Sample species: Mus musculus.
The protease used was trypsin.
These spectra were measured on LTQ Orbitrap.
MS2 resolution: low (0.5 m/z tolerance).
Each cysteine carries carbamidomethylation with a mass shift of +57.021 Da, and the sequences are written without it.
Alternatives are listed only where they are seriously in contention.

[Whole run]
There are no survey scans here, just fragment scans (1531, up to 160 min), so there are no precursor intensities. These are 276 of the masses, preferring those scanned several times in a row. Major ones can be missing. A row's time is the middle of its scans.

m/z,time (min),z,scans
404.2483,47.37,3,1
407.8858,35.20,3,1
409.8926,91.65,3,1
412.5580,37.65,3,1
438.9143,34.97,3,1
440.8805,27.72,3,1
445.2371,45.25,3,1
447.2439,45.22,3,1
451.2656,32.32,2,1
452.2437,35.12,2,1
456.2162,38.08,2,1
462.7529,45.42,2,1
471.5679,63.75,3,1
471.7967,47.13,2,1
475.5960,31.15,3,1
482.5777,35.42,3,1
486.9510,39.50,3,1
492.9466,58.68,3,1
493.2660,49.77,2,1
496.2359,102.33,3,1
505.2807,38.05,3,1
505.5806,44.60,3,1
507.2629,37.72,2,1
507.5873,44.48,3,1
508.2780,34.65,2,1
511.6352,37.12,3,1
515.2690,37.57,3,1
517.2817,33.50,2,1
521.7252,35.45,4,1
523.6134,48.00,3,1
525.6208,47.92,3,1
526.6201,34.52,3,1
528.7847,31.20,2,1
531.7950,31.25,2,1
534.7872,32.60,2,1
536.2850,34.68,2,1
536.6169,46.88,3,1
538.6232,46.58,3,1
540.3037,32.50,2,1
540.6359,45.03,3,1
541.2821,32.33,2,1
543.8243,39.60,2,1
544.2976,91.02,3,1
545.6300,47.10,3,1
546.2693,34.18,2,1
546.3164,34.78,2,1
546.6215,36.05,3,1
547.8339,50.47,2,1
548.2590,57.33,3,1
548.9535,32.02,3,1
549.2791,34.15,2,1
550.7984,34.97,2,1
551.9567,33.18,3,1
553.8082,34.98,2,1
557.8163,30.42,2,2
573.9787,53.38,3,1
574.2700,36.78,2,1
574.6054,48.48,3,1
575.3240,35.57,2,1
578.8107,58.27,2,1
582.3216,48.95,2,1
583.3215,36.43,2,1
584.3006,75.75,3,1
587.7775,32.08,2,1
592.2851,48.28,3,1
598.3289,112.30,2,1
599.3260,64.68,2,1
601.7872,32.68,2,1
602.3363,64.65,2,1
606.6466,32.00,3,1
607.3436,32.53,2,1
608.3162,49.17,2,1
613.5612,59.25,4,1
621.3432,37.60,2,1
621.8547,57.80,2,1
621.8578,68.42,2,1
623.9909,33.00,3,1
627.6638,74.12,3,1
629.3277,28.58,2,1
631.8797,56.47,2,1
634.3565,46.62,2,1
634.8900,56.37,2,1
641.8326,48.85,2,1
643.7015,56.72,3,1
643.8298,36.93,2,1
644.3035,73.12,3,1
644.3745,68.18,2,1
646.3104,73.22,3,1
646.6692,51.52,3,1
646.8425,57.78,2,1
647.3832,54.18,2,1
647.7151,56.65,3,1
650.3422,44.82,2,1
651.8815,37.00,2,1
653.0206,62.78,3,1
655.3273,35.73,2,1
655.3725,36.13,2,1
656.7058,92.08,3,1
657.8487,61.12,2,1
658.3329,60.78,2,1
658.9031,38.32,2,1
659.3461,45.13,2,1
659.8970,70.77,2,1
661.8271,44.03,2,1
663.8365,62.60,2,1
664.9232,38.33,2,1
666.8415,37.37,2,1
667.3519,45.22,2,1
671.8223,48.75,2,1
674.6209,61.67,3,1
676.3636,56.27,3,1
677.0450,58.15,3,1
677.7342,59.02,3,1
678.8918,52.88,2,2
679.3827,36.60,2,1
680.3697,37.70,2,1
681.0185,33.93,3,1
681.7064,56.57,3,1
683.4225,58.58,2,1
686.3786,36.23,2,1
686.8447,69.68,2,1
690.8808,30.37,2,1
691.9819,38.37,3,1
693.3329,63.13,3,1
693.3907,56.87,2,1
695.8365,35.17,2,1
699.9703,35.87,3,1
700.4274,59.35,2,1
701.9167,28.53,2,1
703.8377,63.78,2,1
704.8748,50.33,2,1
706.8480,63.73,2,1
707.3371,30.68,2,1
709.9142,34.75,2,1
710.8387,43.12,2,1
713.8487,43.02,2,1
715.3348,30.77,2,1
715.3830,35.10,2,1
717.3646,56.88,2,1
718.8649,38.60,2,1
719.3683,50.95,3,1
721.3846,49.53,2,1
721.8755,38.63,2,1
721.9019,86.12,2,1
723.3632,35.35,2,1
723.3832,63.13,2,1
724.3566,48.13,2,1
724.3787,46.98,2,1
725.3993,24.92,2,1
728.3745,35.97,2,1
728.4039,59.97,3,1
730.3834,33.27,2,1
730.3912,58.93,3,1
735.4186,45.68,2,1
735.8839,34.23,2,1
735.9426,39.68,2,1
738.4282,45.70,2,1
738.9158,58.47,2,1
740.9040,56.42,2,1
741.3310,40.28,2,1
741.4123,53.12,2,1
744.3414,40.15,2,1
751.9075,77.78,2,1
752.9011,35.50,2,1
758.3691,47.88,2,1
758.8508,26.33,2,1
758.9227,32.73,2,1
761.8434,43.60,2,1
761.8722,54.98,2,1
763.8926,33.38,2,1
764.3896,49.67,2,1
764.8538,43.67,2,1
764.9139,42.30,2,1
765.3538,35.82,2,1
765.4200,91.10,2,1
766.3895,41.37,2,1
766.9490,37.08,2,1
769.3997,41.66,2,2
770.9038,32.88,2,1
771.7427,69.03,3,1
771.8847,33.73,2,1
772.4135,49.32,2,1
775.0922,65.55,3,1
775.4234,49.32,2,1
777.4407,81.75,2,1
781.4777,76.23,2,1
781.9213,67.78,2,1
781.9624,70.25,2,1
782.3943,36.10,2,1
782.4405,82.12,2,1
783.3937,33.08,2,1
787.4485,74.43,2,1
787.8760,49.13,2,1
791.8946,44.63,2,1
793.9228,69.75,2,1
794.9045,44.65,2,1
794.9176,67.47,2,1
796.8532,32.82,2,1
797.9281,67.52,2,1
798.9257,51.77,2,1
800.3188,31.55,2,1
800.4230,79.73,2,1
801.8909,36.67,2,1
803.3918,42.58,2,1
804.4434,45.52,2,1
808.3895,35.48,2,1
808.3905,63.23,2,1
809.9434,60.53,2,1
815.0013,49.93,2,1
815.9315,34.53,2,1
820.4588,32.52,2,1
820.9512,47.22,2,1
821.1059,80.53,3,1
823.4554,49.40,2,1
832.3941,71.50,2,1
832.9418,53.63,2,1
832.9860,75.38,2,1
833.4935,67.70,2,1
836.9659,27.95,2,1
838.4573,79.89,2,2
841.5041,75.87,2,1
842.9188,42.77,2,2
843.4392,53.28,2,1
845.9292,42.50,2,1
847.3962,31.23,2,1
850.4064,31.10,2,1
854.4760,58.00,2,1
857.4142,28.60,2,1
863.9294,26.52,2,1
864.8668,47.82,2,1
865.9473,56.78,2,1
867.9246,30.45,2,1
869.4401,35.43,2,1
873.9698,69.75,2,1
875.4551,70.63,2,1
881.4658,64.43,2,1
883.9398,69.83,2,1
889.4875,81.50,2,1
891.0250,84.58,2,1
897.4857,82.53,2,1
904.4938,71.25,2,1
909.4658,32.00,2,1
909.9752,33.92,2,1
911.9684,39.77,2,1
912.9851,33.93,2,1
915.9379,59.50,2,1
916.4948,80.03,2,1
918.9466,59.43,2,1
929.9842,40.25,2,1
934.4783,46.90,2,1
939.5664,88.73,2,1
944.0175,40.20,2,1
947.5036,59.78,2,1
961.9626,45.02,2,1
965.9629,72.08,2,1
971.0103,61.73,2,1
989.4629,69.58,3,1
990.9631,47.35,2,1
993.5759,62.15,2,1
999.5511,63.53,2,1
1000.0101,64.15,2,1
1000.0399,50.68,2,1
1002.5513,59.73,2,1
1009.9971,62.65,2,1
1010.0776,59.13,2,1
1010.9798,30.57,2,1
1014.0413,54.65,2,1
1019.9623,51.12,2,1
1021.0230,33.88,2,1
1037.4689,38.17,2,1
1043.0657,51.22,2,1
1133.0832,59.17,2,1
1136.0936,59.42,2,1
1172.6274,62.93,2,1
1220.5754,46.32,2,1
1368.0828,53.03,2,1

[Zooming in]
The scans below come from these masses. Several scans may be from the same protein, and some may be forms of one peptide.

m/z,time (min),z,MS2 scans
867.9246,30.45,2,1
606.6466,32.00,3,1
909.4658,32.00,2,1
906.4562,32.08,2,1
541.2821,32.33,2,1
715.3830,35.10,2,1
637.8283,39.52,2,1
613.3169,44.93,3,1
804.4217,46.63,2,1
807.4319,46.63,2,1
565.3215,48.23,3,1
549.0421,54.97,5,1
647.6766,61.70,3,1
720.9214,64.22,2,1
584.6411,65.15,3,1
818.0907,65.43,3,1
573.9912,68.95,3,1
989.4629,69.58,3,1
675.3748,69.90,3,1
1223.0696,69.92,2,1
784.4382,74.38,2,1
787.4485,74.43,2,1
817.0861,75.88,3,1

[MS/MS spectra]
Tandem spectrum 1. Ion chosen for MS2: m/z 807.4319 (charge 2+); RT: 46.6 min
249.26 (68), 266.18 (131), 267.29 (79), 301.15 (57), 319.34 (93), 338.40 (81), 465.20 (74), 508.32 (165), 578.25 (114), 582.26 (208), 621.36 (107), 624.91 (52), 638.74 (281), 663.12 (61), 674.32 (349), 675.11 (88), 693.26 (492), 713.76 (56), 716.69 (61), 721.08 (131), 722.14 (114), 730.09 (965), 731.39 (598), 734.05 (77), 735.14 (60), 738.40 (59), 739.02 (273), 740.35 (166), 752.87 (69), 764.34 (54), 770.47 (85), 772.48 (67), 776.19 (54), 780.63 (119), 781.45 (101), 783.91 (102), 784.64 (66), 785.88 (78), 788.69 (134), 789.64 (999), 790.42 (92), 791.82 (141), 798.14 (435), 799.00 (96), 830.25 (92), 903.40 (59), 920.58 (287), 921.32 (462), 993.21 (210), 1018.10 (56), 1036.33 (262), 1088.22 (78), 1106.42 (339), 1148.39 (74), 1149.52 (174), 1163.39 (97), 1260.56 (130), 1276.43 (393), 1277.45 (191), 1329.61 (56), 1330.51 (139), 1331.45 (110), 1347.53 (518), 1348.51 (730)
Sequence: HQAQIDHYLGLANK(+6)
Assignment confidence: 0.99
Also possible: none found
Protein: Reticulon-4 (Rtn4, Q99P72)
Peak annotations: [(266.18, "b2"), (465.20, "b4"), (508.32, "y5"), (578.25, "b5"), (582.26, "b10 2+"), (621.36, "y6"), (638.74, "b11 2+"), (674.32, "b12 2+"), (693.26, "b6"), (731.39, "b13 2+"), (739.02, "y13 2+"), (798.14, "precursor-H2O 2+"), (830.25, "b7"), (903.40, "y8-H2O"), (921.32, "y8"), (993.21, "b8"), (1036.33, "y9"), (1088.22, "b9-H2O"), (1106.42, "b9"), (1149.52, "y10"), (1163.39, "b10"), (1260.56, "y11-NH3"), (1276.43, "b11"), (1329.61, "b12-H2O"), (1330.51, "b12-NH3 or y12-H2O"), (1347.53, "b12"), (1348.51, "y12")]

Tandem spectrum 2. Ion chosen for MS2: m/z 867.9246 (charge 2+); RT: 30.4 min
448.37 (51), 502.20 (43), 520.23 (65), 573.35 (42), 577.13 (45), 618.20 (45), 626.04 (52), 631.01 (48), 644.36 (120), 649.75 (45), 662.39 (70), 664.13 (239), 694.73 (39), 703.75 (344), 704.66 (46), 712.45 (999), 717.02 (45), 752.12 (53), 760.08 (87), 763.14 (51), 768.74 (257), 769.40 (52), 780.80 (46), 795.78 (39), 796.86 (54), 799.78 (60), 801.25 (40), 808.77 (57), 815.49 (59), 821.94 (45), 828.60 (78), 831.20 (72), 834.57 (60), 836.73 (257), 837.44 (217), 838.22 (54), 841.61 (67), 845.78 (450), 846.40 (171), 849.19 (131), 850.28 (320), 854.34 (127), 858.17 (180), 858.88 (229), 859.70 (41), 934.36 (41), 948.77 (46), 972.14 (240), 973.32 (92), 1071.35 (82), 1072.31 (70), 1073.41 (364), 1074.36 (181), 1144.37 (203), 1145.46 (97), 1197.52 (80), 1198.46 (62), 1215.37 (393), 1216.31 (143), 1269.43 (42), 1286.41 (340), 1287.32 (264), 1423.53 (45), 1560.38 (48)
Sequence: TPIHAAATNGHSECLR
Assignment confidence: 0.99
Also possible: none found
Protein: Serine/threonine-protein phosphatase 6 regulatory ankyrin repeat subunit A (Ankrd28, Q505D1)
Peak annotations: [(502.20, "b5-H2O"), (520.23, "b5"), (577.13, "y4"), (644.36, "b13 2+ or b7-H2O"), (662.39, "b7"), (664.13, "y5"), (712.45, "y13 2+"), (763.14, "b8"), (768.74, "y14 2+"), (801.25, "y6"), (858.17, "y7"), (858.88, "precursor-H2O 2+"), (934.36, "b10"), (972.14, "y8"), (973.32, "y8 isotope"), (1071.35, "b11"), (1072.31, "b11 isotope"), (1073.41, "y9"), (1074.36, "y9 isotope"), (1144.37, "y10"), (1145.46, "y10 isotope"), (1197.52, "y11-H2O"), (1215.37, "y11"), (1216.31, "y11 isotope"), (1286.41, "y12"), (1423.53, "y13"), (1560.38, "b15")]

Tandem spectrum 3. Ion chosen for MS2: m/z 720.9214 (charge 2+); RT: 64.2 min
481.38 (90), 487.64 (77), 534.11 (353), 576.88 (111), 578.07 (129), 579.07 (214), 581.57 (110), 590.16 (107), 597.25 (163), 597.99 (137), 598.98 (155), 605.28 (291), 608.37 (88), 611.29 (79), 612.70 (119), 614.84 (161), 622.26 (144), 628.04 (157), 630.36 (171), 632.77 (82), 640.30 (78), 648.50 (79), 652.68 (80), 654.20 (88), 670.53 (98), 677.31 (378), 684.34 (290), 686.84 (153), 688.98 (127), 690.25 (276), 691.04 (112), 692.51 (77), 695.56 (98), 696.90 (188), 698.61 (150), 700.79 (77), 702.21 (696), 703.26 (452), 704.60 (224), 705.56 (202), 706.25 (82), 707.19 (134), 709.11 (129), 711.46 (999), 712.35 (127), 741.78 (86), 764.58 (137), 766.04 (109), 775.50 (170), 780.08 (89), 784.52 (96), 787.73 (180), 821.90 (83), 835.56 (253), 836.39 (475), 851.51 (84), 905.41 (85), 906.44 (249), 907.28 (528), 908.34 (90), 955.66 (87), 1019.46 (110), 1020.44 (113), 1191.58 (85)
Sequence: VLAHLAPLFDNPK(+6)
Assignment confidence: 0.99
Also possible: none found
Protein: Integrator complex subunit 3 (Ints3, Q7TPD0)
Peak annotations: [(534.11, "b5"), (605.28, "b6"), (614.84, "y11 2+"), (684.34, "b7-H2O"), (702.21, "b7"), (711.46, "precursor-H2O 2+"), (836.39, "y7"), (907.28, "y8"), (908.34, "y8 isotope"), (1020.44, "y9"), (1191.58, "b11")]

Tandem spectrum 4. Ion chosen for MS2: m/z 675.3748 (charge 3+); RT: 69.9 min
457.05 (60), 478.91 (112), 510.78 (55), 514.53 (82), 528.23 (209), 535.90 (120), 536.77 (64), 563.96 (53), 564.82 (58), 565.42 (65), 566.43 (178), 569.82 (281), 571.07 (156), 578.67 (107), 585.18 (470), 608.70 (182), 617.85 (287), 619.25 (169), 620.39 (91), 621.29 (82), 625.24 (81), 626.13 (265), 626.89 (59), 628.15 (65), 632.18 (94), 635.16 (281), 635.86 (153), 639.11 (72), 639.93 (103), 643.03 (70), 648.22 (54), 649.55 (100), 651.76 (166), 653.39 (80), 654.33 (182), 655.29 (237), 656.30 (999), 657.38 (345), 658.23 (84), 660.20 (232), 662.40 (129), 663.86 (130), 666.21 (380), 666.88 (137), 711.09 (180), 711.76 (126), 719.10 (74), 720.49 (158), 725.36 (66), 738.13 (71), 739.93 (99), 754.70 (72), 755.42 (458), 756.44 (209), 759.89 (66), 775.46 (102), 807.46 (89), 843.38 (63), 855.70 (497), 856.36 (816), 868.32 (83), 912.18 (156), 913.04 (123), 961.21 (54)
Sequence: LSLPPHEGPGGNLVAGALYR(+6)
Assignment confidence: 0.99
Also possible: none found
Protein: Dynactin subunit 1 (Dctn1, O08788)
Peak annotations: [(528.23, "y4"), (578.67, "b12 2+"), (585.18, "y5"), (626.13, "y13 2+ or b13-H2O 2+"), (635.16, "b13 2+"), (656.30, "y6"), (657.38, "y6 isotope"), (720.49, "b15 2+"), (755.42, "y7"), (756.44, "y7 isotope"), (807.46, "y16 2+"), (856.36, "y17 2+"), (868.32, "y8")]

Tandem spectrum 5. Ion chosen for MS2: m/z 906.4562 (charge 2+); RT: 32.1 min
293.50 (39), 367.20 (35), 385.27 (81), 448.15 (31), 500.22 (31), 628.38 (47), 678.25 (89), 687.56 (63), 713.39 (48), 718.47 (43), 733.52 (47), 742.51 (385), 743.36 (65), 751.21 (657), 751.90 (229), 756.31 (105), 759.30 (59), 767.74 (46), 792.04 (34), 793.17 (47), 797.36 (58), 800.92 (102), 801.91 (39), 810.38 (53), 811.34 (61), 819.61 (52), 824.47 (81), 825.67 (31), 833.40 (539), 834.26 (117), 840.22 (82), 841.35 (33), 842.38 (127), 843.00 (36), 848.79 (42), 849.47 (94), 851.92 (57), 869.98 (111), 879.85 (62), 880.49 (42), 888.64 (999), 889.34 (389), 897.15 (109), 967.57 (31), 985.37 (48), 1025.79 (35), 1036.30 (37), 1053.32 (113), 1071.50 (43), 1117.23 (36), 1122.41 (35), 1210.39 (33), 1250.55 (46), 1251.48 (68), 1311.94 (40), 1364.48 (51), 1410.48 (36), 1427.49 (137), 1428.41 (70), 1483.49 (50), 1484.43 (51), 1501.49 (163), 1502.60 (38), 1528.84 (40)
Sequence: NPVHNGHALLMQDTHK
Assignment confidence: 0.99
Also possible: none found
Protein: Bifunctional 3'-phosphoadenosine 5'-phosphosulfate synthase 1 (Papss1, Q60967)
Peak annotations: [(367.20, "y3-H2O"), (385.27, "y3"), (448.15, "b4"), (500.22, "y4"), (742.51, "y13-H2O 2+"), (751.21, "y13 2+"), (756.31, "b7"), (759.30, "y6"), (800.92, "y14 2+"), (824.47, "b15-H2O 2+"), (833.40, "b15 2+"), (840.22, "y15-H2O 2+"), (849.47, "y15 2+"), (897.15, "precursor-H2O 2+"), (985.37, "y8"), (1036.30, "b10-NH3"), (1053.32, "b10"), (1250.55, "y11"), (1364.48, "y12"), (1410.48, "b13-NH3"), (1427.49, "b13"), (1428.41, "b13 isotope"), (1483.49, "y13-H2O"), (1501.49, "y13"), (1502.60, "y13 isotope")]

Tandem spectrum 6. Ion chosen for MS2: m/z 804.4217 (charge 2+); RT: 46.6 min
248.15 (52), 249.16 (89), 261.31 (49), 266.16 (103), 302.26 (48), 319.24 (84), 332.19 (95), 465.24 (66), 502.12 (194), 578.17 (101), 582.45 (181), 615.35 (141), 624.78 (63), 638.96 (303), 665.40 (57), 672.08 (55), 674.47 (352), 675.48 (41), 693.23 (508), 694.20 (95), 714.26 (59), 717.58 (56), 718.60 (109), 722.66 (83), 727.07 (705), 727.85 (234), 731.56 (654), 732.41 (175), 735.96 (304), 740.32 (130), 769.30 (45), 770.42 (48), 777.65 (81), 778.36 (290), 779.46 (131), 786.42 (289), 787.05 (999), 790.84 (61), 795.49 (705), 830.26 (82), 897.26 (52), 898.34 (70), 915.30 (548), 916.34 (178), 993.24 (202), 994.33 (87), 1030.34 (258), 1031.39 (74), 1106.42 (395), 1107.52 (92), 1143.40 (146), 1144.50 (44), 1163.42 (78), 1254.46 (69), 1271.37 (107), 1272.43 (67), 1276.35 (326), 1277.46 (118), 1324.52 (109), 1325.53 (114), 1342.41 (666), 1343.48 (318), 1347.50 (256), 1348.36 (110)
Relative to scan 1, this peptide measures about 6.02 Da lighter. The peaks in common include that scan's b7, b8, b9, b10, b11, b11 2+, b12 and b12 2+. Shifted by that mass: that scan's y5 to 502.12, y6 to 615.35, y8 to 915.30, y9 to 1030.34, y10 to 1143.40.
Sequence: HQAQIDHYLGLANK
Assignment confidence: 0.99
Also possible: none found
Protein: Reticulon-4 (Rtn4, Q99P72)
Peak annotations: [(332.19, "y3"), (465.24, "b4"), (502.12, "y5"), (578.17, "b5"), (615.35, "y6"), (638.96, "b11 2+"), (674.47, "b12 2+"), (693.23, "b6"), (694.20, "b6 isotope"), (735.96, "y13 2+"), (778.36, "y7"), (779.46, "y7 isotope"), (795.49, "precursor-H2O 2+"), (830.26, "b7"), (897.26, "y8-H2O"), (898.34, "y8-NH3"), (915.30, "y8"), (916.34, "y8 isotope"), (993.24, "b8"), (994.33, "b8 isotope"), (1030.34, "y9"), (1031.39, "y9 isotope"), (1106.42, "b9"), (1107.52, "b9 isotope"), (1143.40, "y10"), (1144.50, "y10 isotope"), (1163.42, "b10"), (1254.46, "y11-NH3"), (1271.37, "y11"), (1272.43, "y11 isotope"), (1276.35, "b11"), (1277.46, "b11 isotope"), (1324.52, "y12-H2O"), (1325.53, "y12-NH3"), (1342.41, "y12"), (1343.48, "y12 isotope"), (1347.50, "b12"), (1348.36, "b12 isotope")]

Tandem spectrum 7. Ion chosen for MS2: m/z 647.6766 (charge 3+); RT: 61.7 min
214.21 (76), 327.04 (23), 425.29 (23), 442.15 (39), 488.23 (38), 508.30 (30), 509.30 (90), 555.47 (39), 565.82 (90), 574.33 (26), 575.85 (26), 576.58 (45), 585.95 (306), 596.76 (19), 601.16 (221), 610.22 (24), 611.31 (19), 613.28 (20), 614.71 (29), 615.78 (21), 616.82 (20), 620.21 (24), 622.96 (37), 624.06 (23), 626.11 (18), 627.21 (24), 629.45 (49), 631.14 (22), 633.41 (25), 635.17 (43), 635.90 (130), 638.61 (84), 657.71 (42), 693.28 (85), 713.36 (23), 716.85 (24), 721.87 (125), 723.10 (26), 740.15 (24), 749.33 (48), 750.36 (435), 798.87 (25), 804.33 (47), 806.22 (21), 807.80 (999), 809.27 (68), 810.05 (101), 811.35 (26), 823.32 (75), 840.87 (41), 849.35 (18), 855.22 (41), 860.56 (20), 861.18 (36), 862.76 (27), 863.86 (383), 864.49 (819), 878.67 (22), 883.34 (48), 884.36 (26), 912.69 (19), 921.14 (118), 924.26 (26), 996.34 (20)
Sequence: VNIDGGAIALGHPLGASGCR(+6)
Assignment confidence: 0.99
Also possible: none found
Protein: Acetyl-CoA acetyltransferase, cytosolic (Acat2, Q8CAY6)
Peak annotations: [(214.21, "b2"), (442.15, "b4"), (509.30, "y10 2+"), (565.82, "y11 2+"), (601.16, "y12 2+"), (613.28, "y6"), (627.21, "b7"), (693.28, "y14 2+ or b15 2+"), (721.87, "y15 2+"), (750.36, "y16 2+"), (807.80, "y17 2+"), (811.35, "b9"), (823.32, "y8"), (864.49, "y18 2+")]

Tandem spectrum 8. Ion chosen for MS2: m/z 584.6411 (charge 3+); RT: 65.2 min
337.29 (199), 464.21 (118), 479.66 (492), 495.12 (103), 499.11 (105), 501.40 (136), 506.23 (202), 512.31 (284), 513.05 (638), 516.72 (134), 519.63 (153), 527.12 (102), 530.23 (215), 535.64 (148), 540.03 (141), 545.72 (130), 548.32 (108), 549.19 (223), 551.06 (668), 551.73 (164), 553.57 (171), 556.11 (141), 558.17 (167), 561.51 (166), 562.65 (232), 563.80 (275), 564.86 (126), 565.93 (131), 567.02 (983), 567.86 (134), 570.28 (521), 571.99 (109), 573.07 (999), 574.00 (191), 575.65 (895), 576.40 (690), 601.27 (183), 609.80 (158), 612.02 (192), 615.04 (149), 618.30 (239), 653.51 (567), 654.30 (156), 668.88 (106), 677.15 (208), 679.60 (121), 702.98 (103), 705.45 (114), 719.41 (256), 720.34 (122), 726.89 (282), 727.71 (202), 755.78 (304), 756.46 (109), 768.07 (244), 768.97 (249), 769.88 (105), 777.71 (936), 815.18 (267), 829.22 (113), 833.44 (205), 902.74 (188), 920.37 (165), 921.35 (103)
Sequence: TPTFSTDGILTSVNHR(+6)
Assignment confidence: 0.99
Also possible: none found
Protein: Cytoplasmic dynein 2 intermediate chain 1 (Dync2i1, Q8C761)
Peak annotations: [(551.06, "y15 3+"), (609.80, "y11 2+"), (618.30, "y5"), (653.51, "y12 2+"), (719.41, "y6"), (720.34, "y6 isotope"), (726.89, "y13 2+"), (777.71, "y14 2+"), (920.37, "b9"), (921.35, "b9 isotope")]

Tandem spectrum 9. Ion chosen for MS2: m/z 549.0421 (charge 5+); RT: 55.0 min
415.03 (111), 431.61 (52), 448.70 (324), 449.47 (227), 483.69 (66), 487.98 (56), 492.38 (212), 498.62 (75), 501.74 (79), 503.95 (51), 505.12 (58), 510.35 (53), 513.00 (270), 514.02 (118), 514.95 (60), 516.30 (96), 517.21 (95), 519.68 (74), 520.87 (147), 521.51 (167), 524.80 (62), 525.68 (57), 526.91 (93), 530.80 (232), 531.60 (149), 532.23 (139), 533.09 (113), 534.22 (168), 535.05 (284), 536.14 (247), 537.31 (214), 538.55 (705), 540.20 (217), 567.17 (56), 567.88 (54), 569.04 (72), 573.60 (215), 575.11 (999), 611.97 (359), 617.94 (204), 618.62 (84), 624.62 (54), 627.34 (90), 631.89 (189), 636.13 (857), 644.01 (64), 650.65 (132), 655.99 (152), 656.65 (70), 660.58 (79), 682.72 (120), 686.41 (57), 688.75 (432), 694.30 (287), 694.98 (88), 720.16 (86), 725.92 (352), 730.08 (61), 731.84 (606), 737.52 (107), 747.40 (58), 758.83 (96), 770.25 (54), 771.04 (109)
Sequence: SLTMVEDNEDDDEDGEELLHHHR(+6)
Assignment confidence: 0.99
Also possible: none found
Protein: Prelamin-A/C (Lmna, P48678)
Peak annotations: [(532.23, "b5"), (575.11, "y14 3+"), (682.72, "b12 2+")]

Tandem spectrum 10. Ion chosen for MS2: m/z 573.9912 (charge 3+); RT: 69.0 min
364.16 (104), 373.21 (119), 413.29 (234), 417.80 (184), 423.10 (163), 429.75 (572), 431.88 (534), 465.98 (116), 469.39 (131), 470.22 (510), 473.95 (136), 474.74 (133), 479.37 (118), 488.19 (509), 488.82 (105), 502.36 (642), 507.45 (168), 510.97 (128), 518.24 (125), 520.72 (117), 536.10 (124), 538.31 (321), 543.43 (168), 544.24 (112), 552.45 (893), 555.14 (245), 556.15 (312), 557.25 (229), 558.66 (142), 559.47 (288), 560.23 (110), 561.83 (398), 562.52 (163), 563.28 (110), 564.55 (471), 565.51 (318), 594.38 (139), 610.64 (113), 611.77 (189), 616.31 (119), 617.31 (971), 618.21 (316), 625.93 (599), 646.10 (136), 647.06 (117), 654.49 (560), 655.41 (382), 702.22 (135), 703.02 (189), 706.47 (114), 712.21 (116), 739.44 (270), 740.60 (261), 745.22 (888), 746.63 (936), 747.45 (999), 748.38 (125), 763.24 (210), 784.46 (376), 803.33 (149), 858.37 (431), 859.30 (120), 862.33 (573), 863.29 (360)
Sequence: LLHDQVGVIQFGPYK(+6)
Assignment confidence: 0.99
Also possible: none found
Protein: Coatomer subunit alpha (Copa, Q8CIE6)
Peak annotations: [(364.16, "b3"), (413.29, "y3"), (429.75, "y7 2+"), (431.88, "b8 2+"), (470.22, "y4"), (488.19, "b9 2+"), (552.45, "b10 2+"), (617.31, "y5"), (618.21, "y5 isotope"), (625.93, "b11 2+"), (654.49, "b12 2+"), (703.02, "b13 2+"), (745.22, "y6"), (747.45, "y13 2+"), (763.24, "b7"), (784.46, "b14 2+"), (858.37, "y7"), (859.30, "y7 isotope"), (862.33, "b8"), (863.29, "b8 isotope")]

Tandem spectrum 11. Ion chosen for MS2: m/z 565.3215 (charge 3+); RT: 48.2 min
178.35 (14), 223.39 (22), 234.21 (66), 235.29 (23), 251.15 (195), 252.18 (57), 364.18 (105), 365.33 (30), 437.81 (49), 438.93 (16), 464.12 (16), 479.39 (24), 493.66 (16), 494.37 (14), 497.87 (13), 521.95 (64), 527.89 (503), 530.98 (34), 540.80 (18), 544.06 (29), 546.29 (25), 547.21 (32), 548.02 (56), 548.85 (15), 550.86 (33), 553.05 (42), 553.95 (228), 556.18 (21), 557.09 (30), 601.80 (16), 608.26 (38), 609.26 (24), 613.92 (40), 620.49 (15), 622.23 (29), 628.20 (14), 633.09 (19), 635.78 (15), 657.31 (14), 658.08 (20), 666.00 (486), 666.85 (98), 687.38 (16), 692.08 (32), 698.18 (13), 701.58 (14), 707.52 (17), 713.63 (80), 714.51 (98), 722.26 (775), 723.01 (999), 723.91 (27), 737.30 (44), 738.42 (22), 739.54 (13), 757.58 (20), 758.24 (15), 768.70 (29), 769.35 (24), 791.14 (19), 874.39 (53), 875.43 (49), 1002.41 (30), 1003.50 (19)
Sequence: LHISQLQHENSILR(+6)
Assignment confidence: 0.99
Also possible: none found
Protein: Dynactin subunit 1 (Dctn1, O08788)
Peak annotations: [(251.15, "b2"), (364.18, "b3"), (365.33, "b3 isotope"), (437.81, "y7 2+"), (479.39, "b8 2+"), (527.89, "y13 3+"), (608.26, "y5"), (622.23, "y10 2+"), (666.00, "y11 2+"), (713.63, "y12-H2O 2+ or y12-NH3 2+"), (722.26, "y12 2+"), (737.30, "y6"), (738.42, "y6 isotope"), (874.39, "y7"), (1002.41, "y8"), (1003.50, "y8 isotope")]

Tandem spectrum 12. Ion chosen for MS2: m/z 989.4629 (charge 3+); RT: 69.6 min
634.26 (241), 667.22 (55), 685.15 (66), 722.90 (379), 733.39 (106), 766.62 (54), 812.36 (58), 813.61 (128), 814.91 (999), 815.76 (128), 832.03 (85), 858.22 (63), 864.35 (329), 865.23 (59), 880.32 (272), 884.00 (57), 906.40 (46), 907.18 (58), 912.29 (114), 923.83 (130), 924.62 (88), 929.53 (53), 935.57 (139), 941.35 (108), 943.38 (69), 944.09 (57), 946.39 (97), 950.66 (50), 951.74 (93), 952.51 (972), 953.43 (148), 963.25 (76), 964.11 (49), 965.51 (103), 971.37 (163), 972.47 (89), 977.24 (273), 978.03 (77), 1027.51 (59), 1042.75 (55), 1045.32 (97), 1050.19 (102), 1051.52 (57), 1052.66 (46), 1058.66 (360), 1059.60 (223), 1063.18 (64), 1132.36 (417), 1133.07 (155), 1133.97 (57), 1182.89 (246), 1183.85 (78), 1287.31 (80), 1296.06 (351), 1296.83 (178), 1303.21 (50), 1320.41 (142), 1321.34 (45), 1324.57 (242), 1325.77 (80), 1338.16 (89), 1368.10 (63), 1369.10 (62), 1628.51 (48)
Sequence: SGSSGPETFNVGSMPSPQQQVMVGQMHR(+6)
Assignment confidence: 0.99
Also possible: none found
Protein: Talin-2 (Tln2, Q71LX4)
Peak annotations: [(634.26, "y5"), (685.15, "b8-H2O"), (722.90, "y12 2+"), (733.39, "y6"), (766.62, "y13 2+"), (814.91, "y14 2+"), (864.35, "y7"), (865.23, "y7 isotope"), (880.32, "y15 2+"), (923.83, "y16 2+"), (929.53, "b19-H2O 2+"), (943.38, "y17-H2O 2+"), (946.39, "b10-H2O or y8-NH3"), (952.51, "y17 2+"), (963.25, "y8"), (964.11, "y8 isotope"), (1045.32, "b11-H2O"), (1050.19, "y19-H2O 2+"), (1058.66, "y19 2+"), (1132.36, "y20 2+"), (1182.89, "y21 2+"), (1287.31, "y23-H2O 2+"), (1296.06, "y23 2+"), (1320.41, "b14-H2O"), (1321.34, "b14-H2O isotope"), (1324.57, "y24 2+"), (1368.10, "y25 2+")]

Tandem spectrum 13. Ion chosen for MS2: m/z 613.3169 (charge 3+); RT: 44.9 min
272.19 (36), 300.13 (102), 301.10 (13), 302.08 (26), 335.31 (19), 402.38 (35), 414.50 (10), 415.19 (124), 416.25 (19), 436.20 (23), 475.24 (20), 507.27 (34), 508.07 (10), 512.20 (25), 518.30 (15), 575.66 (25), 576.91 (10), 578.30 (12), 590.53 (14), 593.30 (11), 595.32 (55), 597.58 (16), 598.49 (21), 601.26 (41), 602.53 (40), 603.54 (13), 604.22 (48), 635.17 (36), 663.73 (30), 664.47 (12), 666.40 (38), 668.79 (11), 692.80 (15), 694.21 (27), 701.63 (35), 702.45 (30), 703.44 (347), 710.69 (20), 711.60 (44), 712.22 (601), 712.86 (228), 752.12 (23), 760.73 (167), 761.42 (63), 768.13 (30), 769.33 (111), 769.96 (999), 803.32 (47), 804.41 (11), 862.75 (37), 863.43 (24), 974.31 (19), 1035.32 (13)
Sequence: IWDPTPSHTPAGAATPGR(+6)
Assignment confidence: 0.99
Also possible: none found
Protein: Splicing factor 3B subunit 1 (Sf3b1, Q99NB9)
Peak annotations: [(272.19, "a2"), (300.13, "b2"), (402.38, "y9 2+"), (415.19, "b3"), (416.25, "b3 isotope"), (436.20, "y4"), (507.27, "y5"), (512.20, "b4"), (595.32, "b5-H2O"), (663.73, "y14 2+"), (666.40, "b13 2+"), (703.44, "y15-H2O 2+"), (712.22, "y15 2+"), (760.73, "y16-H2O 2+"), (769.33, "a7"), (769.96, "y16 2+"), (803.32, "y9"), (804.41, "y9 isotope")]

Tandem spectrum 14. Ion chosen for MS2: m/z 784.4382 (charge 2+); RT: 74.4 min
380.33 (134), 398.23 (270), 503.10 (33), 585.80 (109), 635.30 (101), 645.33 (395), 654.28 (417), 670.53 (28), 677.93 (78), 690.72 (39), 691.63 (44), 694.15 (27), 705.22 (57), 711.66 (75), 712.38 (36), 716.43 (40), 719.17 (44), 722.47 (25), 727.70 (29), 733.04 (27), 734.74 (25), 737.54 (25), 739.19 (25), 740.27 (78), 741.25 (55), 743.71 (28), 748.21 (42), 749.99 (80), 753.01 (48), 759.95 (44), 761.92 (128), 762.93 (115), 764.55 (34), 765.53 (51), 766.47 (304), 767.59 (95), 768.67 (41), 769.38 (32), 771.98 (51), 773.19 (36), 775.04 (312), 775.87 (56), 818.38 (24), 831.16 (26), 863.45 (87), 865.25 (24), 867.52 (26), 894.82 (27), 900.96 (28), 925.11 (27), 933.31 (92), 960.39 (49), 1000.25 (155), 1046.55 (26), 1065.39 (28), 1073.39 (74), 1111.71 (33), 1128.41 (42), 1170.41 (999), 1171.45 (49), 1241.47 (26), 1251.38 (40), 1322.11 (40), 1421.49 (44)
Sequence: LFHPLEQSIWAVK
Assignment confidence: 0.99
Also possible: none found
Protein: Oxysterol-binding protein-related protein 8 (Osbpl8, B9EJ86)
Peak annotations: [(398.23, "b3"), (503.10, "y4"), (585.80, "y10 2+"), (645.33, "y11-H2O 2+"), (654.28, "y11 2+"), (775.04, "precursor-H2O 2+"), (831.16, "y7"), (865.25, "b7"), (960.39, "y8"), (1065.39, "b9"), (1073.39, "y9"), (1170.41, "y10"), (1171.45, "y10 isotope"), (1251.38, "b10"), (1421.49, "b12")]

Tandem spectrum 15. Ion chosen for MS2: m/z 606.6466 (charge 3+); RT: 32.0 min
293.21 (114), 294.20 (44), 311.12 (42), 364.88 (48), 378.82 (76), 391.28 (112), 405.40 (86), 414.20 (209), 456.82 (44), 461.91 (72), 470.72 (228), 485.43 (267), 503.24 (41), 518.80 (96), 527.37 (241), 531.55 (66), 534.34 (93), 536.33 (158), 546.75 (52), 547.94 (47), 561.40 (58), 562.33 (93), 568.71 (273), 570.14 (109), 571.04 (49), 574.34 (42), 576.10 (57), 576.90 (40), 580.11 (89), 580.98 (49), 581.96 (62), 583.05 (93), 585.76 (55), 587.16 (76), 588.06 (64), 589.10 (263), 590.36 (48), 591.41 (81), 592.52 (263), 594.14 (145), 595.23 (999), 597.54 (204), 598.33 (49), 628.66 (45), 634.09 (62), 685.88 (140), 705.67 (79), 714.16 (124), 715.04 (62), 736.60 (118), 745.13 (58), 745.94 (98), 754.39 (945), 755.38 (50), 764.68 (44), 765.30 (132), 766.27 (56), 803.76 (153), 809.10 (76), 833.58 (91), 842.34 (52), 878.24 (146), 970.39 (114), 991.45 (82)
Relative to scan 5, the neutral mass is about 6.02 Da heavier. The peaks in common include that scan's b15 2+. Shifted by that mass, divided by the ion's charge: scan 5's y3 to 391.28, y6 to 765.30, y8 to 991.45, y13 2+ to 754.39, y14 2+ to 803.76.
Sequence: NPVHNGHALLMQDTHK(+6)
Assignment confidence: 0.99
Also possible: none found
Protein: Bifunctional 3'-phosphoadenosine 5'-phosphosulfate synthase 1 (Papss1, Q60967)
Peak annotations: [(311.12, "b3"), (391.28, "y3"), (414.20, "b8 2+"), (470.72, "b9 2+"), (527.37, "b10 2+"), (536.33, "y14 3+"), (562.33, "b5"), (568.71, "y15 3+"), (685.88, "y12 2+"), (714.16, "b13 2+"), (754.39, "y13 2+"), (765.30, "y6"), (766.27, "y6 isotope"), (803.76, "y14 2+"), (833.58, "b15 2+"), (878.24, "y7"), (991.45, "y8")]

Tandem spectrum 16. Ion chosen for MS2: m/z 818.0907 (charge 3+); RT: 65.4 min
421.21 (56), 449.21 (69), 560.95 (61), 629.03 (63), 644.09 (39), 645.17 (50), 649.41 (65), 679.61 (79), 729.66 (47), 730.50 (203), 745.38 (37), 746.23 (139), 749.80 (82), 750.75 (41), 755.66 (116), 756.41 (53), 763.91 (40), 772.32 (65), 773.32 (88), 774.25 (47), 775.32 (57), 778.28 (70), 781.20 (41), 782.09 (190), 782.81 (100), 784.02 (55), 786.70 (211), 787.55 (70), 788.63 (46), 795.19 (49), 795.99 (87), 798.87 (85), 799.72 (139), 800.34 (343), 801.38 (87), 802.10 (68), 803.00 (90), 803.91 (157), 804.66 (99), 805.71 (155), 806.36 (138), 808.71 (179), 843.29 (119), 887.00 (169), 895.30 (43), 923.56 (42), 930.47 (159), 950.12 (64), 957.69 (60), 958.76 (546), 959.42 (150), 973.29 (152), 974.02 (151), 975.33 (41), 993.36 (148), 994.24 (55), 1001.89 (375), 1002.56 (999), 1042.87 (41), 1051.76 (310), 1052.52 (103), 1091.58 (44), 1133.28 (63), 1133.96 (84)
Sequence: VSYVSGSSLLTTHPQPMDQASLK(+6)
Assignment confidence: 0.99
Also possible: none found
Protein: Integrator complex subunit 9 (Ints9, Q8K114)
Peak annotations: [(449.21, "b4"), (649.41, "y6-H2O"), (730.50, "y13 2+"), (843.29, "y15 2+"), (887.00, "y16 2+"), (930.47, "y17 2+"), (958.76, "y18 2+"), (993.36, "b10 or y19-H2O 2+"), (1002.56, "y19 2+"), (1051.76, "y20 2+"), (1133.96, "y21 2+")]

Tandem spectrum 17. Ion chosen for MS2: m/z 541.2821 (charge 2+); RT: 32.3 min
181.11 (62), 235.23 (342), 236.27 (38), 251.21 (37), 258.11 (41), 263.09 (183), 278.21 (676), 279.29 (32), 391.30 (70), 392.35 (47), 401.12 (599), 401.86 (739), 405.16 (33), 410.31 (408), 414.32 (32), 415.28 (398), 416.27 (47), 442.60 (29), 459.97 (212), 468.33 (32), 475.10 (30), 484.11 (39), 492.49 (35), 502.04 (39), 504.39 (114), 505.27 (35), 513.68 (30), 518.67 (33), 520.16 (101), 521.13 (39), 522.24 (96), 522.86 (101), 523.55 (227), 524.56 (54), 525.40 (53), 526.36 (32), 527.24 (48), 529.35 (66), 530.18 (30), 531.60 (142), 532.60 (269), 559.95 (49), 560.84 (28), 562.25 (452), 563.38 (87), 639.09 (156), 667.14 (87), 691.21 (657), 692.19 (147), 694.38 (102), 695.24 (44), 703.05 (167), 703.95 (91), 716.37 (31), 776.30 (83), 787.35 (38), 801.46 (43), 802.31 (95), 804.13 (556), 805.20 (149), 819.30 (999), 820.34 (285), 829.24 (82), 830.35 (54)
Sequence: YVQEFHPR(+6)
Assignment confidence: 0.99
Also possible: none found
Protein: Protein SCO2 homolog, mitochondrial (Sco2, Q8VCL2)
Peak annotations: [(181.11, "y1"), (235.23, "a2"), (263.09, "b2"), (278.21, "y2"), (391.30, "b3"), (410.31, "y6 2+"), (415.28, "y3"), (416.27, "y3 isotope"), (459.97, "y7 2+"), (502.04, "b4-H2O"), (520.16, "b4"), (521.13, "b4 isotope"), (562.25, "y4"), (563.38, "y4 isotope"), (667.14, "b5"), (691.21, "y5"), (692.19, "y5 isotope"), (776.30, "a6"), (787.35, "b6-NH3"), (801.46, "y6-H2O"), (802.31, "y6-NH3"), (804.13, "b6"), (805.20, "b6 isotope"), (819.30, "y6"), (820.34, "y6 isotope")]

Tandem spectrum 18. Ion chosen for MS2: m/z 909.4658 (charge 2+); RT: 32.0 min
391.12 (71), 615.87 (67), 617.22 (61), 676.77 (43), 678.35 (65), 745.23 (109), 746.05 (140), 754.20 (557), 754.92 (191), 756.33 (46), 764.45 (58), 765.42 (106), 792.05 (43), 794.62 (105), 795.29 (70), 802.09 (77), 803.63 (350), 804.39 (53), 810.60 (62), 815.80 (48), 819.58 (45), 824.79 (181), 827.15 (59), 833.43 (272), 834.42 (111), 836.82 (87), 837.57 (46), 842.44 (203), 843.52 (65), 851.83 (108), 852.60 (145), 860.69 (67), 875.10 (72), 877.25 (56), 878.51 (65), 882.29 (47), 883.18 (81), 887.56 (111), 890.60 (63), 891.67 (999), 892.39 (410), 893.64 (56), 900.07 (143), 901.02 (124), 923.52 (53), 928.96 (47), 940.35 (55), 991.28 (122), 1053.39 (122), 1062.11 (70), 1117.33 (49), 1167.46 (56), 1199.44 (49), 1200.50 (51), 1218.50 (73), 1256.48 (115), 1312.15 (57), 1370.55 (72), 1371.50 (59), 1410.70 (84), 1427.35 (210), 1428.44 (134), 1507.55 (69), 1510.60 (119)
Same neutral mass as scan 15, in a different charge state and at about the same time. Recurring here: scan 15's b15 2+, y3, y6, y7, y8, y13 2+ and y14 2+.
Sequence: NPVHNGHALLMQDTHK(+6)
Assignment confidence: 0.99
Also possible: none found
Protein: Bifunctional 3'-phosphoadenosine 5'-phosphosulfate synthase 1 (Papss1, Q60967)
Peak annotations: [(391.12, "y3"), (617.22, "y5-NH3"), (745.23, "y13-H2O 2+"), (754.20, "y13 2+"), (756.33, "b7"), (765.42, "y6"), (803.63, "y14 2+"), (827.15, "b8"), (833.43, "b15 2+"), (852.60, "y15 2+"), (878.51, "y7"), (900.07, "precursor-H2O 2+"), (940.35, "b9"), (991.28, "y8"), (1053.39, "b10"), (1167.46, "b11-NH3"), (1199.44, "y10"), (1256.48, "y11"), (1370.55, "y12"), (1371.50, "y12 isotope"), (1410.70, "b13-NH3"), (1427.35, "b13"), (1428.44, "b13 isotope"), (1507.55, "y13"), (1510.60, "b14-H2O")]

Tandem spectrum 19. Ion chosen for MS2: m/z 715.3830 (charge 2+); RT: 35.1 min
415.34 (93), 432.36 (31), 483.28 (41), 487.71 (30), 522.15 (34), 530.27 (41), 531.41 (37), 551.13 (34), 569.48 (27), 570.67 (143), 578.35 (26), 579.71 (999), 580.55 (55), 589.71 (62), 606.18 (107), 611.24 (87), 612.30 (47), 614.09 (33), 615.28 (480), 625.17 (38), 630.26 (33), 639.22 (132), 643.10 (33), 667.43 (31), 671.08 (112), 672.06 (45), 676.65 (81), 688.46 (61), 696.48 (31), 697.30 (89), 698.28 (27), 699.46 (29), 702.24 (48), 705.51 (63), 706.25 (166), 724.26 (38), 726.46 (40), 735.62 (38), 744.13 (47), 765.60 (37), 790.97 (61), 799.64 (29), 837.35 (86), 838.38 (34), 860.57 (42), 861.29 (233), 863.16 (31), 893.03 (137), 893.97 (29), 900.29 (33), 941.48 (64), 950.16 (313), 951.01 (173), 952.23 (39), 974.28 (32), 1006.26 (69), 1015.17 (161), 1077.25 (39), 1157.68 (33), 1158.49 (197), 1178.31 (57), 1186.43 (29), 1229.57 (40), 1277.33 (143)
Sequence: SLAPSIHGHDYVK(+6)
Assignment confidence: 0.99
Also possible: none found
Protein: DNA replication licensing factor MCM3 (Mcm3, P25206)
Peak annotations: [(415.34, "y3"), (530.27, "y4"), (551.13, "b6-H2O"), (570.67, "y10-H2O 2+"), (579.71, "y10 2+"), (606.18, "y11-H2O 2+"), (615.28, "y11 2+"), (639.22, "b12 2+"), (667.43, "y5"), (724.26, "y6"), (861.29, "y7"), (900.29, "b9"), (974.28, "y8"), (1015.17, "b10"), (1158.49, "y10"), (1178.31, "b11"), (1229.57, "y11"), (1277.33, "b12")]

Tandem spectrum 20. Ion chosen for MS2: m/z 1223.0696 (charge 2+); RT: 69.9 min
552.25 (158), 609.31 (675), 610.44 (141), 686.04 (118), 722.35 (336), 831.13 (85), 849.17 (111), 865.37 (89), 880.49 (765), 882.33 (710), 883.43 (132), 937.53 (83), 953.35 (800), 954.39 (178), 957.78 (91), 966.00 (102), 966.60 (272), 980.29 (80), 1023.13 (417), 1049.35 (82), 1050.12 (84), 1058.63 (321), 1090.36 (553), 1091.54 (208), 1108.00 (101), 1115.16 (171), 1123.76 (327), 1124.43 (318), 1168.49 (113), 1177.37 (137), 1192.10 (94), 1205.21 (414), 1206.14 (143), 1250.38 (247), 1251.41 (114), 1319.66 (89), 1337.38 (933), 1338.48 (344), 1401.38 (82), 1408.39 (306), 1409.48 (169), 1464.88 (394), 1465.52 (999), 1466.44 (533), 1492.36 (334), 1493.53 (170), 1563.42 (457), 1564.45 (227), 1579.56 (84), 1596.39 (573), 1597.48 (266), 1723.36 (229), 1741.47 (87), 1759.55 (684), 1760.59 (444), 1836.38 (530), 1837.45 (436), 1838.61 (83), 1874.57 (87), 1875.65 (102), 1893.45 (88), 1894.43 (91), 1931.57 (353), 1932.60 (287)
Sequence: VVMALGDYMGASCHACIGGTNVR(+6)
Assignment confidence: 0.99
Also possible: none found
Protein: Eukaryotic initiation factor 4A-I (Eif4a1, P60843)
Peak annotations: [(552.25, "y5"), (609.31, "y6"), (610.44, "y6 isotope"), (686.04, "b7"), (722.35, "y7"), (831.13, "b8-H2O"), (849.17, "b8"), (880.49, "y16 2+"), (882.33, "y8"), (883.43, "y8 isotope"), (953.35, "y9"), (954.39, "y9 isotope"), (980.29, "b9"), (1023.13, "y19 2+"), (1049.35, "y20-H2O 2+"), (1058.63, "y20 2+"), (1090.36, "y10"), (1091.54, "y10 isotope"), (1123.76, "y21 2+"), (1177.37, "b12-H2O"), (1250.38, "y11"), (1251.41, "y11 isotope"), (1337.38, "y12"), (1338.48, "y12 isotope"), (1408.39, "y13"), (1409.48, "y13 isotope"), (1465.52, "y14"), (1466.44, "y14 isotope"), (1492.36, "b14"), (1493.53, "b14 isotope"), (1563.42, "b15"), (1564.45, "b15 isotope"), (1579.56, "y15-NH3"), (1596.39, "y15"), (1597.48, "y15 isotope"), (1723.36, "b16"), (1741.47, "y16-H2O"), (1759.55, "y16"), (1760.59, "y16 isotope"), (1836.38, "b17"), (1837.45, "b17 isotope"), (1874.57, "y17"), (1893.45, "b18"), (1894.43, "b18 isotope"), (1931.57, "y18")]

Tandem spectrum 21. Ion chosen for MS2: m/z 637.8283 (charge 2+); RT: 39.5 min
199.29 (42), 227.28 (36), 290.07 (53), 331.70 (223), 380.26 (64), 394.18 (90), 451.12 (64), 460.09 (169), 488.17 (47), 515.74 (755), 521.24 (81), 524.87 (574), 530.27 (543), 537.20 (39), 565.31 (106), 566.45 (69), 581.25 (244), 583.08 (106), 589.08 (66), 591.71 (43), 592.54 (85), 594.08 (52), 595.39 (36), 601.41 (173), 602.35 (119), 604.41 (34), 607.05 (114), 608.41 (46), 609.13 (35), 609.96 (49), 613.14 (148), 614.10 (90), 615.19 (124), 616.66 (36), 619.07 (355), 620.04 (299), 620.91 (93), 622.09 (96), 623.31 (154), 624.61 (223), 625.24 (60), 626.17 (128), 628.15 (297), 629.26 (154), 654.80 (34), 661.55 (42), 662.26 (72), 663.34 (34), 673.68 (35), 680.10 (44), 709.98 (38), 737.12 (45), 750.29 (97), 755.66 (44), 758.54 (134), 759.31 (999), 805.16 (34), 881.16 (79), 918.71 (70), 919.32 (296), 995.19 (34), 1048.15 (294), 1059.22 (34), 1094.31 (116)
Sequence: LLECPHMNVR(+6)
Assignment confidence: 0.99
Also possible: none found
Protein: Importin-4 (Ipo4, Q8VI75)
Peak annotations: [(331.70, "y5 2+"), (380.26, "y6 2+"), (394.18, "y3"), (460.09, "y7 2+"), (488.17, "a4"), (524.87, "y8 2+ or y4"), (581.25, "y9 2+"), (613.14, "b5"), (662.26, "y5"), (663.34, "y5 isotope"), (750.29, "b6"), (759.31, "y6"), (881.16, "b7"), (919.32, "y7"), (995.19, "b8"), (1048.15, "y8"), (1094.31, "b9")]

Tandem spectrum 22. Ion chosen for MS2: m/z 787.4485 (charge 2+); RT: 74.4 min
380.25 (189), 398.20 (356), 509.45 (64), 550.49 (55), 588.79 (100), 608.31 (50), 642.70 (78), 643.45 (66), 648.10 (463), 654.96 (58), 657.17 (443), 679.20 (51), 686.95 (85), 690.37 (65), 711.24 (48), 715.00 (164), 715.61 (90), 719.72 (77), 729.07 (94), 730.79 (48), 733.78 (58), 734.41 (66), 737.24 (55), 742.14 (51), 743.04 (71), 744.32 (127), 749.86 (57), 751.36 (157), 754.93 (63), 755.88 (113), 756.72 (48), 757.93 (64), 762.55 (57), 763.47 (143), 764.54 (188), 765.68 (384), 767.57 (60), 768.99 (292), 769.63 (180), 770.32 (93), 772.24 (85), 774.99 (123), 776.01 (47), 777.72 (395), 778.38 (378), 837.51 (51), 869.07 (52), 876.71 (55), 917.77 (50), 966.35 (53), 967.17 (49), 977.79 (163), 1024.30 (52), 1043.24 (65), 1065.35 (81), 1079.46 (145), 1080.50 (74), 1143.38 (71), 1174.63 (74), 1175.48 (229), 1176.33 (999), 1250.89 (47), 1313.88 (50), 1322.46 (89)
Against scan 14, the neutral mass is about 6.02 Da heavier. Recurring here: that scan's b3 and b9. Shifted by that mass, divided by the ion's charge: scan 14's y8 to 966.35, y9 to 1079.46, y10 to 1176.33, y10 2+ to 588.79, y11 2+ to 657.17.
Sequence: LFHPLEQSIWAVK(+6)
Assignment confidence: 0.99
Also possible: none found
Protein: Oxysterol-binding protein-related protein 8 (Osbpl8, B9EJ86)
Peak annotations: [(380.25, "b3-H2O"), (398.20, "b3"), (588.79, "y10 2+"), (608.31, "b5"), (657.17, "y11 2+"), (730.79, "y12 2+"), (737.24, "b6"), (778.38, "precursor-H2O 2+"), (966.35, "y8"), (1065.35, "b9"), (1079.46, "y9"), (1080.50, "y9 isotope"), (1176.33, "y10"), (1322.46, "b11")]

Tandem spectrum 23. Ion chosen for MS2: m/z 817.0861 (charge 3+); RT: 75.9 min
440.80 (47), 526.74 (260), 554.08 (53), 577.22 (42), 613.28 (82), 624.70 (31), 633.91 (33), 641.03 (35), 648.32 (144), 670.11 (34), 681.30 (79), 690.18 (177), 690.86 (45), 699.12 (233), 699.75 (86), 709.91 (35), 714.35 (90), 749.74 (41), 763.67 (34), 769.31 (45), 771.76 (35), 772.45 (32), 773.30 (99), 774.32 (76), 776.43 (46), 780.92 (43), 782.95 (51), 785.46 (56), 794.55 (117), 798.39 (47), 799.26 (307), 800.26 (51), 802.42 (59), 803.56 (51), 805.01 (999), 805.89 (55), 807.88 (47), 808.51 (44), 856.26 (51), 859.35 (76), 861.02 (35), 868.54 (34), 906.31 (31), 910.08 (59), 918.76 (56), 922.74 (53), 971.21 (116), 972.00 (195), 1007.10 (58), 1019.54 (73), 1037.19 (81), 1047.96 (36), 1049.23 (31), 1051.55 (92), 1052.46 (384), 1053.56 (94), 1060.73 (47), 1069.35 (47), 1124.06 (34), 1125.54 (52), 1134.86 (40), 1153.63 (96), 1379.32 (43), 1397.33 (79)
Sequence: EQTLHTPVMMQTPQLTSTIMR(+6)
Assignment confidence: 0.99
Also possible: none found
Protein: Cohesin subunit SA-2 (Stag2, O35638)
Peak annotations: [(526.74, "y9 2+"), (577.22, "y10 2+"), (613.28, "y5"), (690.18, "b12-H2O 2+"), (699.12, "b12 2+"), (714.35, "y6"), (772.45, "y13 2+"), (868.54, "b15 2+"), (906.31, "b8"), (1019.54, "b9-H2O"), (1037.19, "y18-H2O 2+ or b9"), (1052.46, "y9"), (1053.56, "y9 isotope"), (1153.63, "y10")]

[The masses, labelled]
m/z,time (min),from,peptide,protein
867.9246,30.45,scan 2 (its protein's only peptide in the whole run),TPIHAAATNGHSECLR,Ankrd28 (rests on one peptide)
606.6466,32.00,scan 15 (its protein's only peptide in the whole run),NPVHNGHALLMQDTHK(+6),Papss1 (rests on one peptide)
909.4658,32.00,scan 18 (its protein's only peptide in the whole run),NPVHNGHALLMQDTHK(+6),Papss1 (rests on one peptide)
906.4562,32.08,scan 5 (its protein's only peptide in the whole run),NPVHNGHALLMQDTHK,Papss1 (rests on one peptide)
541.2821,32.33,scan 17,YVQEFHPR(+6),Sco2
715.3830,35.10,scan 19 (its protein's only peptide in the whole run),SLAPSIHGHDYVK(+6),Mcm3 (rests on one peptide)
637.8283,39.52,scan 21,LLECPHMNVR(+6),Ipo4
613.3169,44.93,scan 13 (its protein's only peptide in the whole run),IWDPTPSHTPAGAATPGR(+6),Sf3b1 (rests on one peptide)
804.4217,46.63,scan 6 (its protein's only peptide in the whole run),HQAQIDHYLGLANK,Rtn4 (rests on one peptide)
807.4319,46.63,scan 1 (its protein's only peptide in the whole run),HQAQIDHYLGLANK(+6),Rtn4 (rests on one peptide)
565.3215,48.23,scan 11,LHISQLQHENSILR(+6),Dctn1
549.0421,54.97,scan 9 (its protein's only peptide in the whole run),SLTMVEDNEDDDEDGEELLHHHR(+6),Lmna (rests on one peptide)
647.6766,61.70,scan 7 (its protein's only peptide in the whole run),VNIDGGAIALGHPLGASGCR(+6),Acat2 (rests on one peptide)
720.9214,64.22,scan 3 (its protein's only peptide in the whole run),VLAHLAPLFDNPK(+6),Ints3 (rests on one peptide)
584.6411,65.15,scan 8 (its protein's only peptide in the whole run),TPTFSTDGILTSVNHR(+6),Dync2i1 (rests on one peptide)
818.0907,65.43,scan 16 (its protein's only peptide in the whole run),VSYVSGSSLLTTHPQPMDQASLK(+6),Ints9 (rests on one peptide)
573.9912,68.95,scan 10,LLHDQVGVIQFGPYK(+6),Copa
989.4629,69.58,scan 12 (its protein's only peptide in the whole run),SGSSGPETFNVGSMPSPQQQVMVGQMHR(+6),Tln2 (rests on one peptide)
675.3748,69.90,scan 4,LSLPPHEGPGGNLVAGALYR(+6),Dctn1
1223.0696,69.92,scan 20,VVMALGDYMGASCHACIGGTNVR(+6),Eif4a1
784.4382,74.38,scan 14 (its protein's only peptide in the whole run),LFHPLEQSIWAVK,Osbpl8 (rests on one peptide)
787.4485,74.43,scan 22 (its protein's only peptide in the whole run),LFHPLEQSIWAVK(+6),Osbpl8 (rests on one peptide)
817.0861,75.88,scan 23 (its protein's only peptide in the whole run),EQTLHTPVMMQTPQLTSTIMR(+6),Stag2 (rests on one peptide)

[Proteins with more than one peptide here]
- Scans 4 and 11: 2 peptides of Dynactin subunit 1 (Dctn1, O08788). These scans cover residues 1102-1115 and 1134-1153 of its 1281 residues.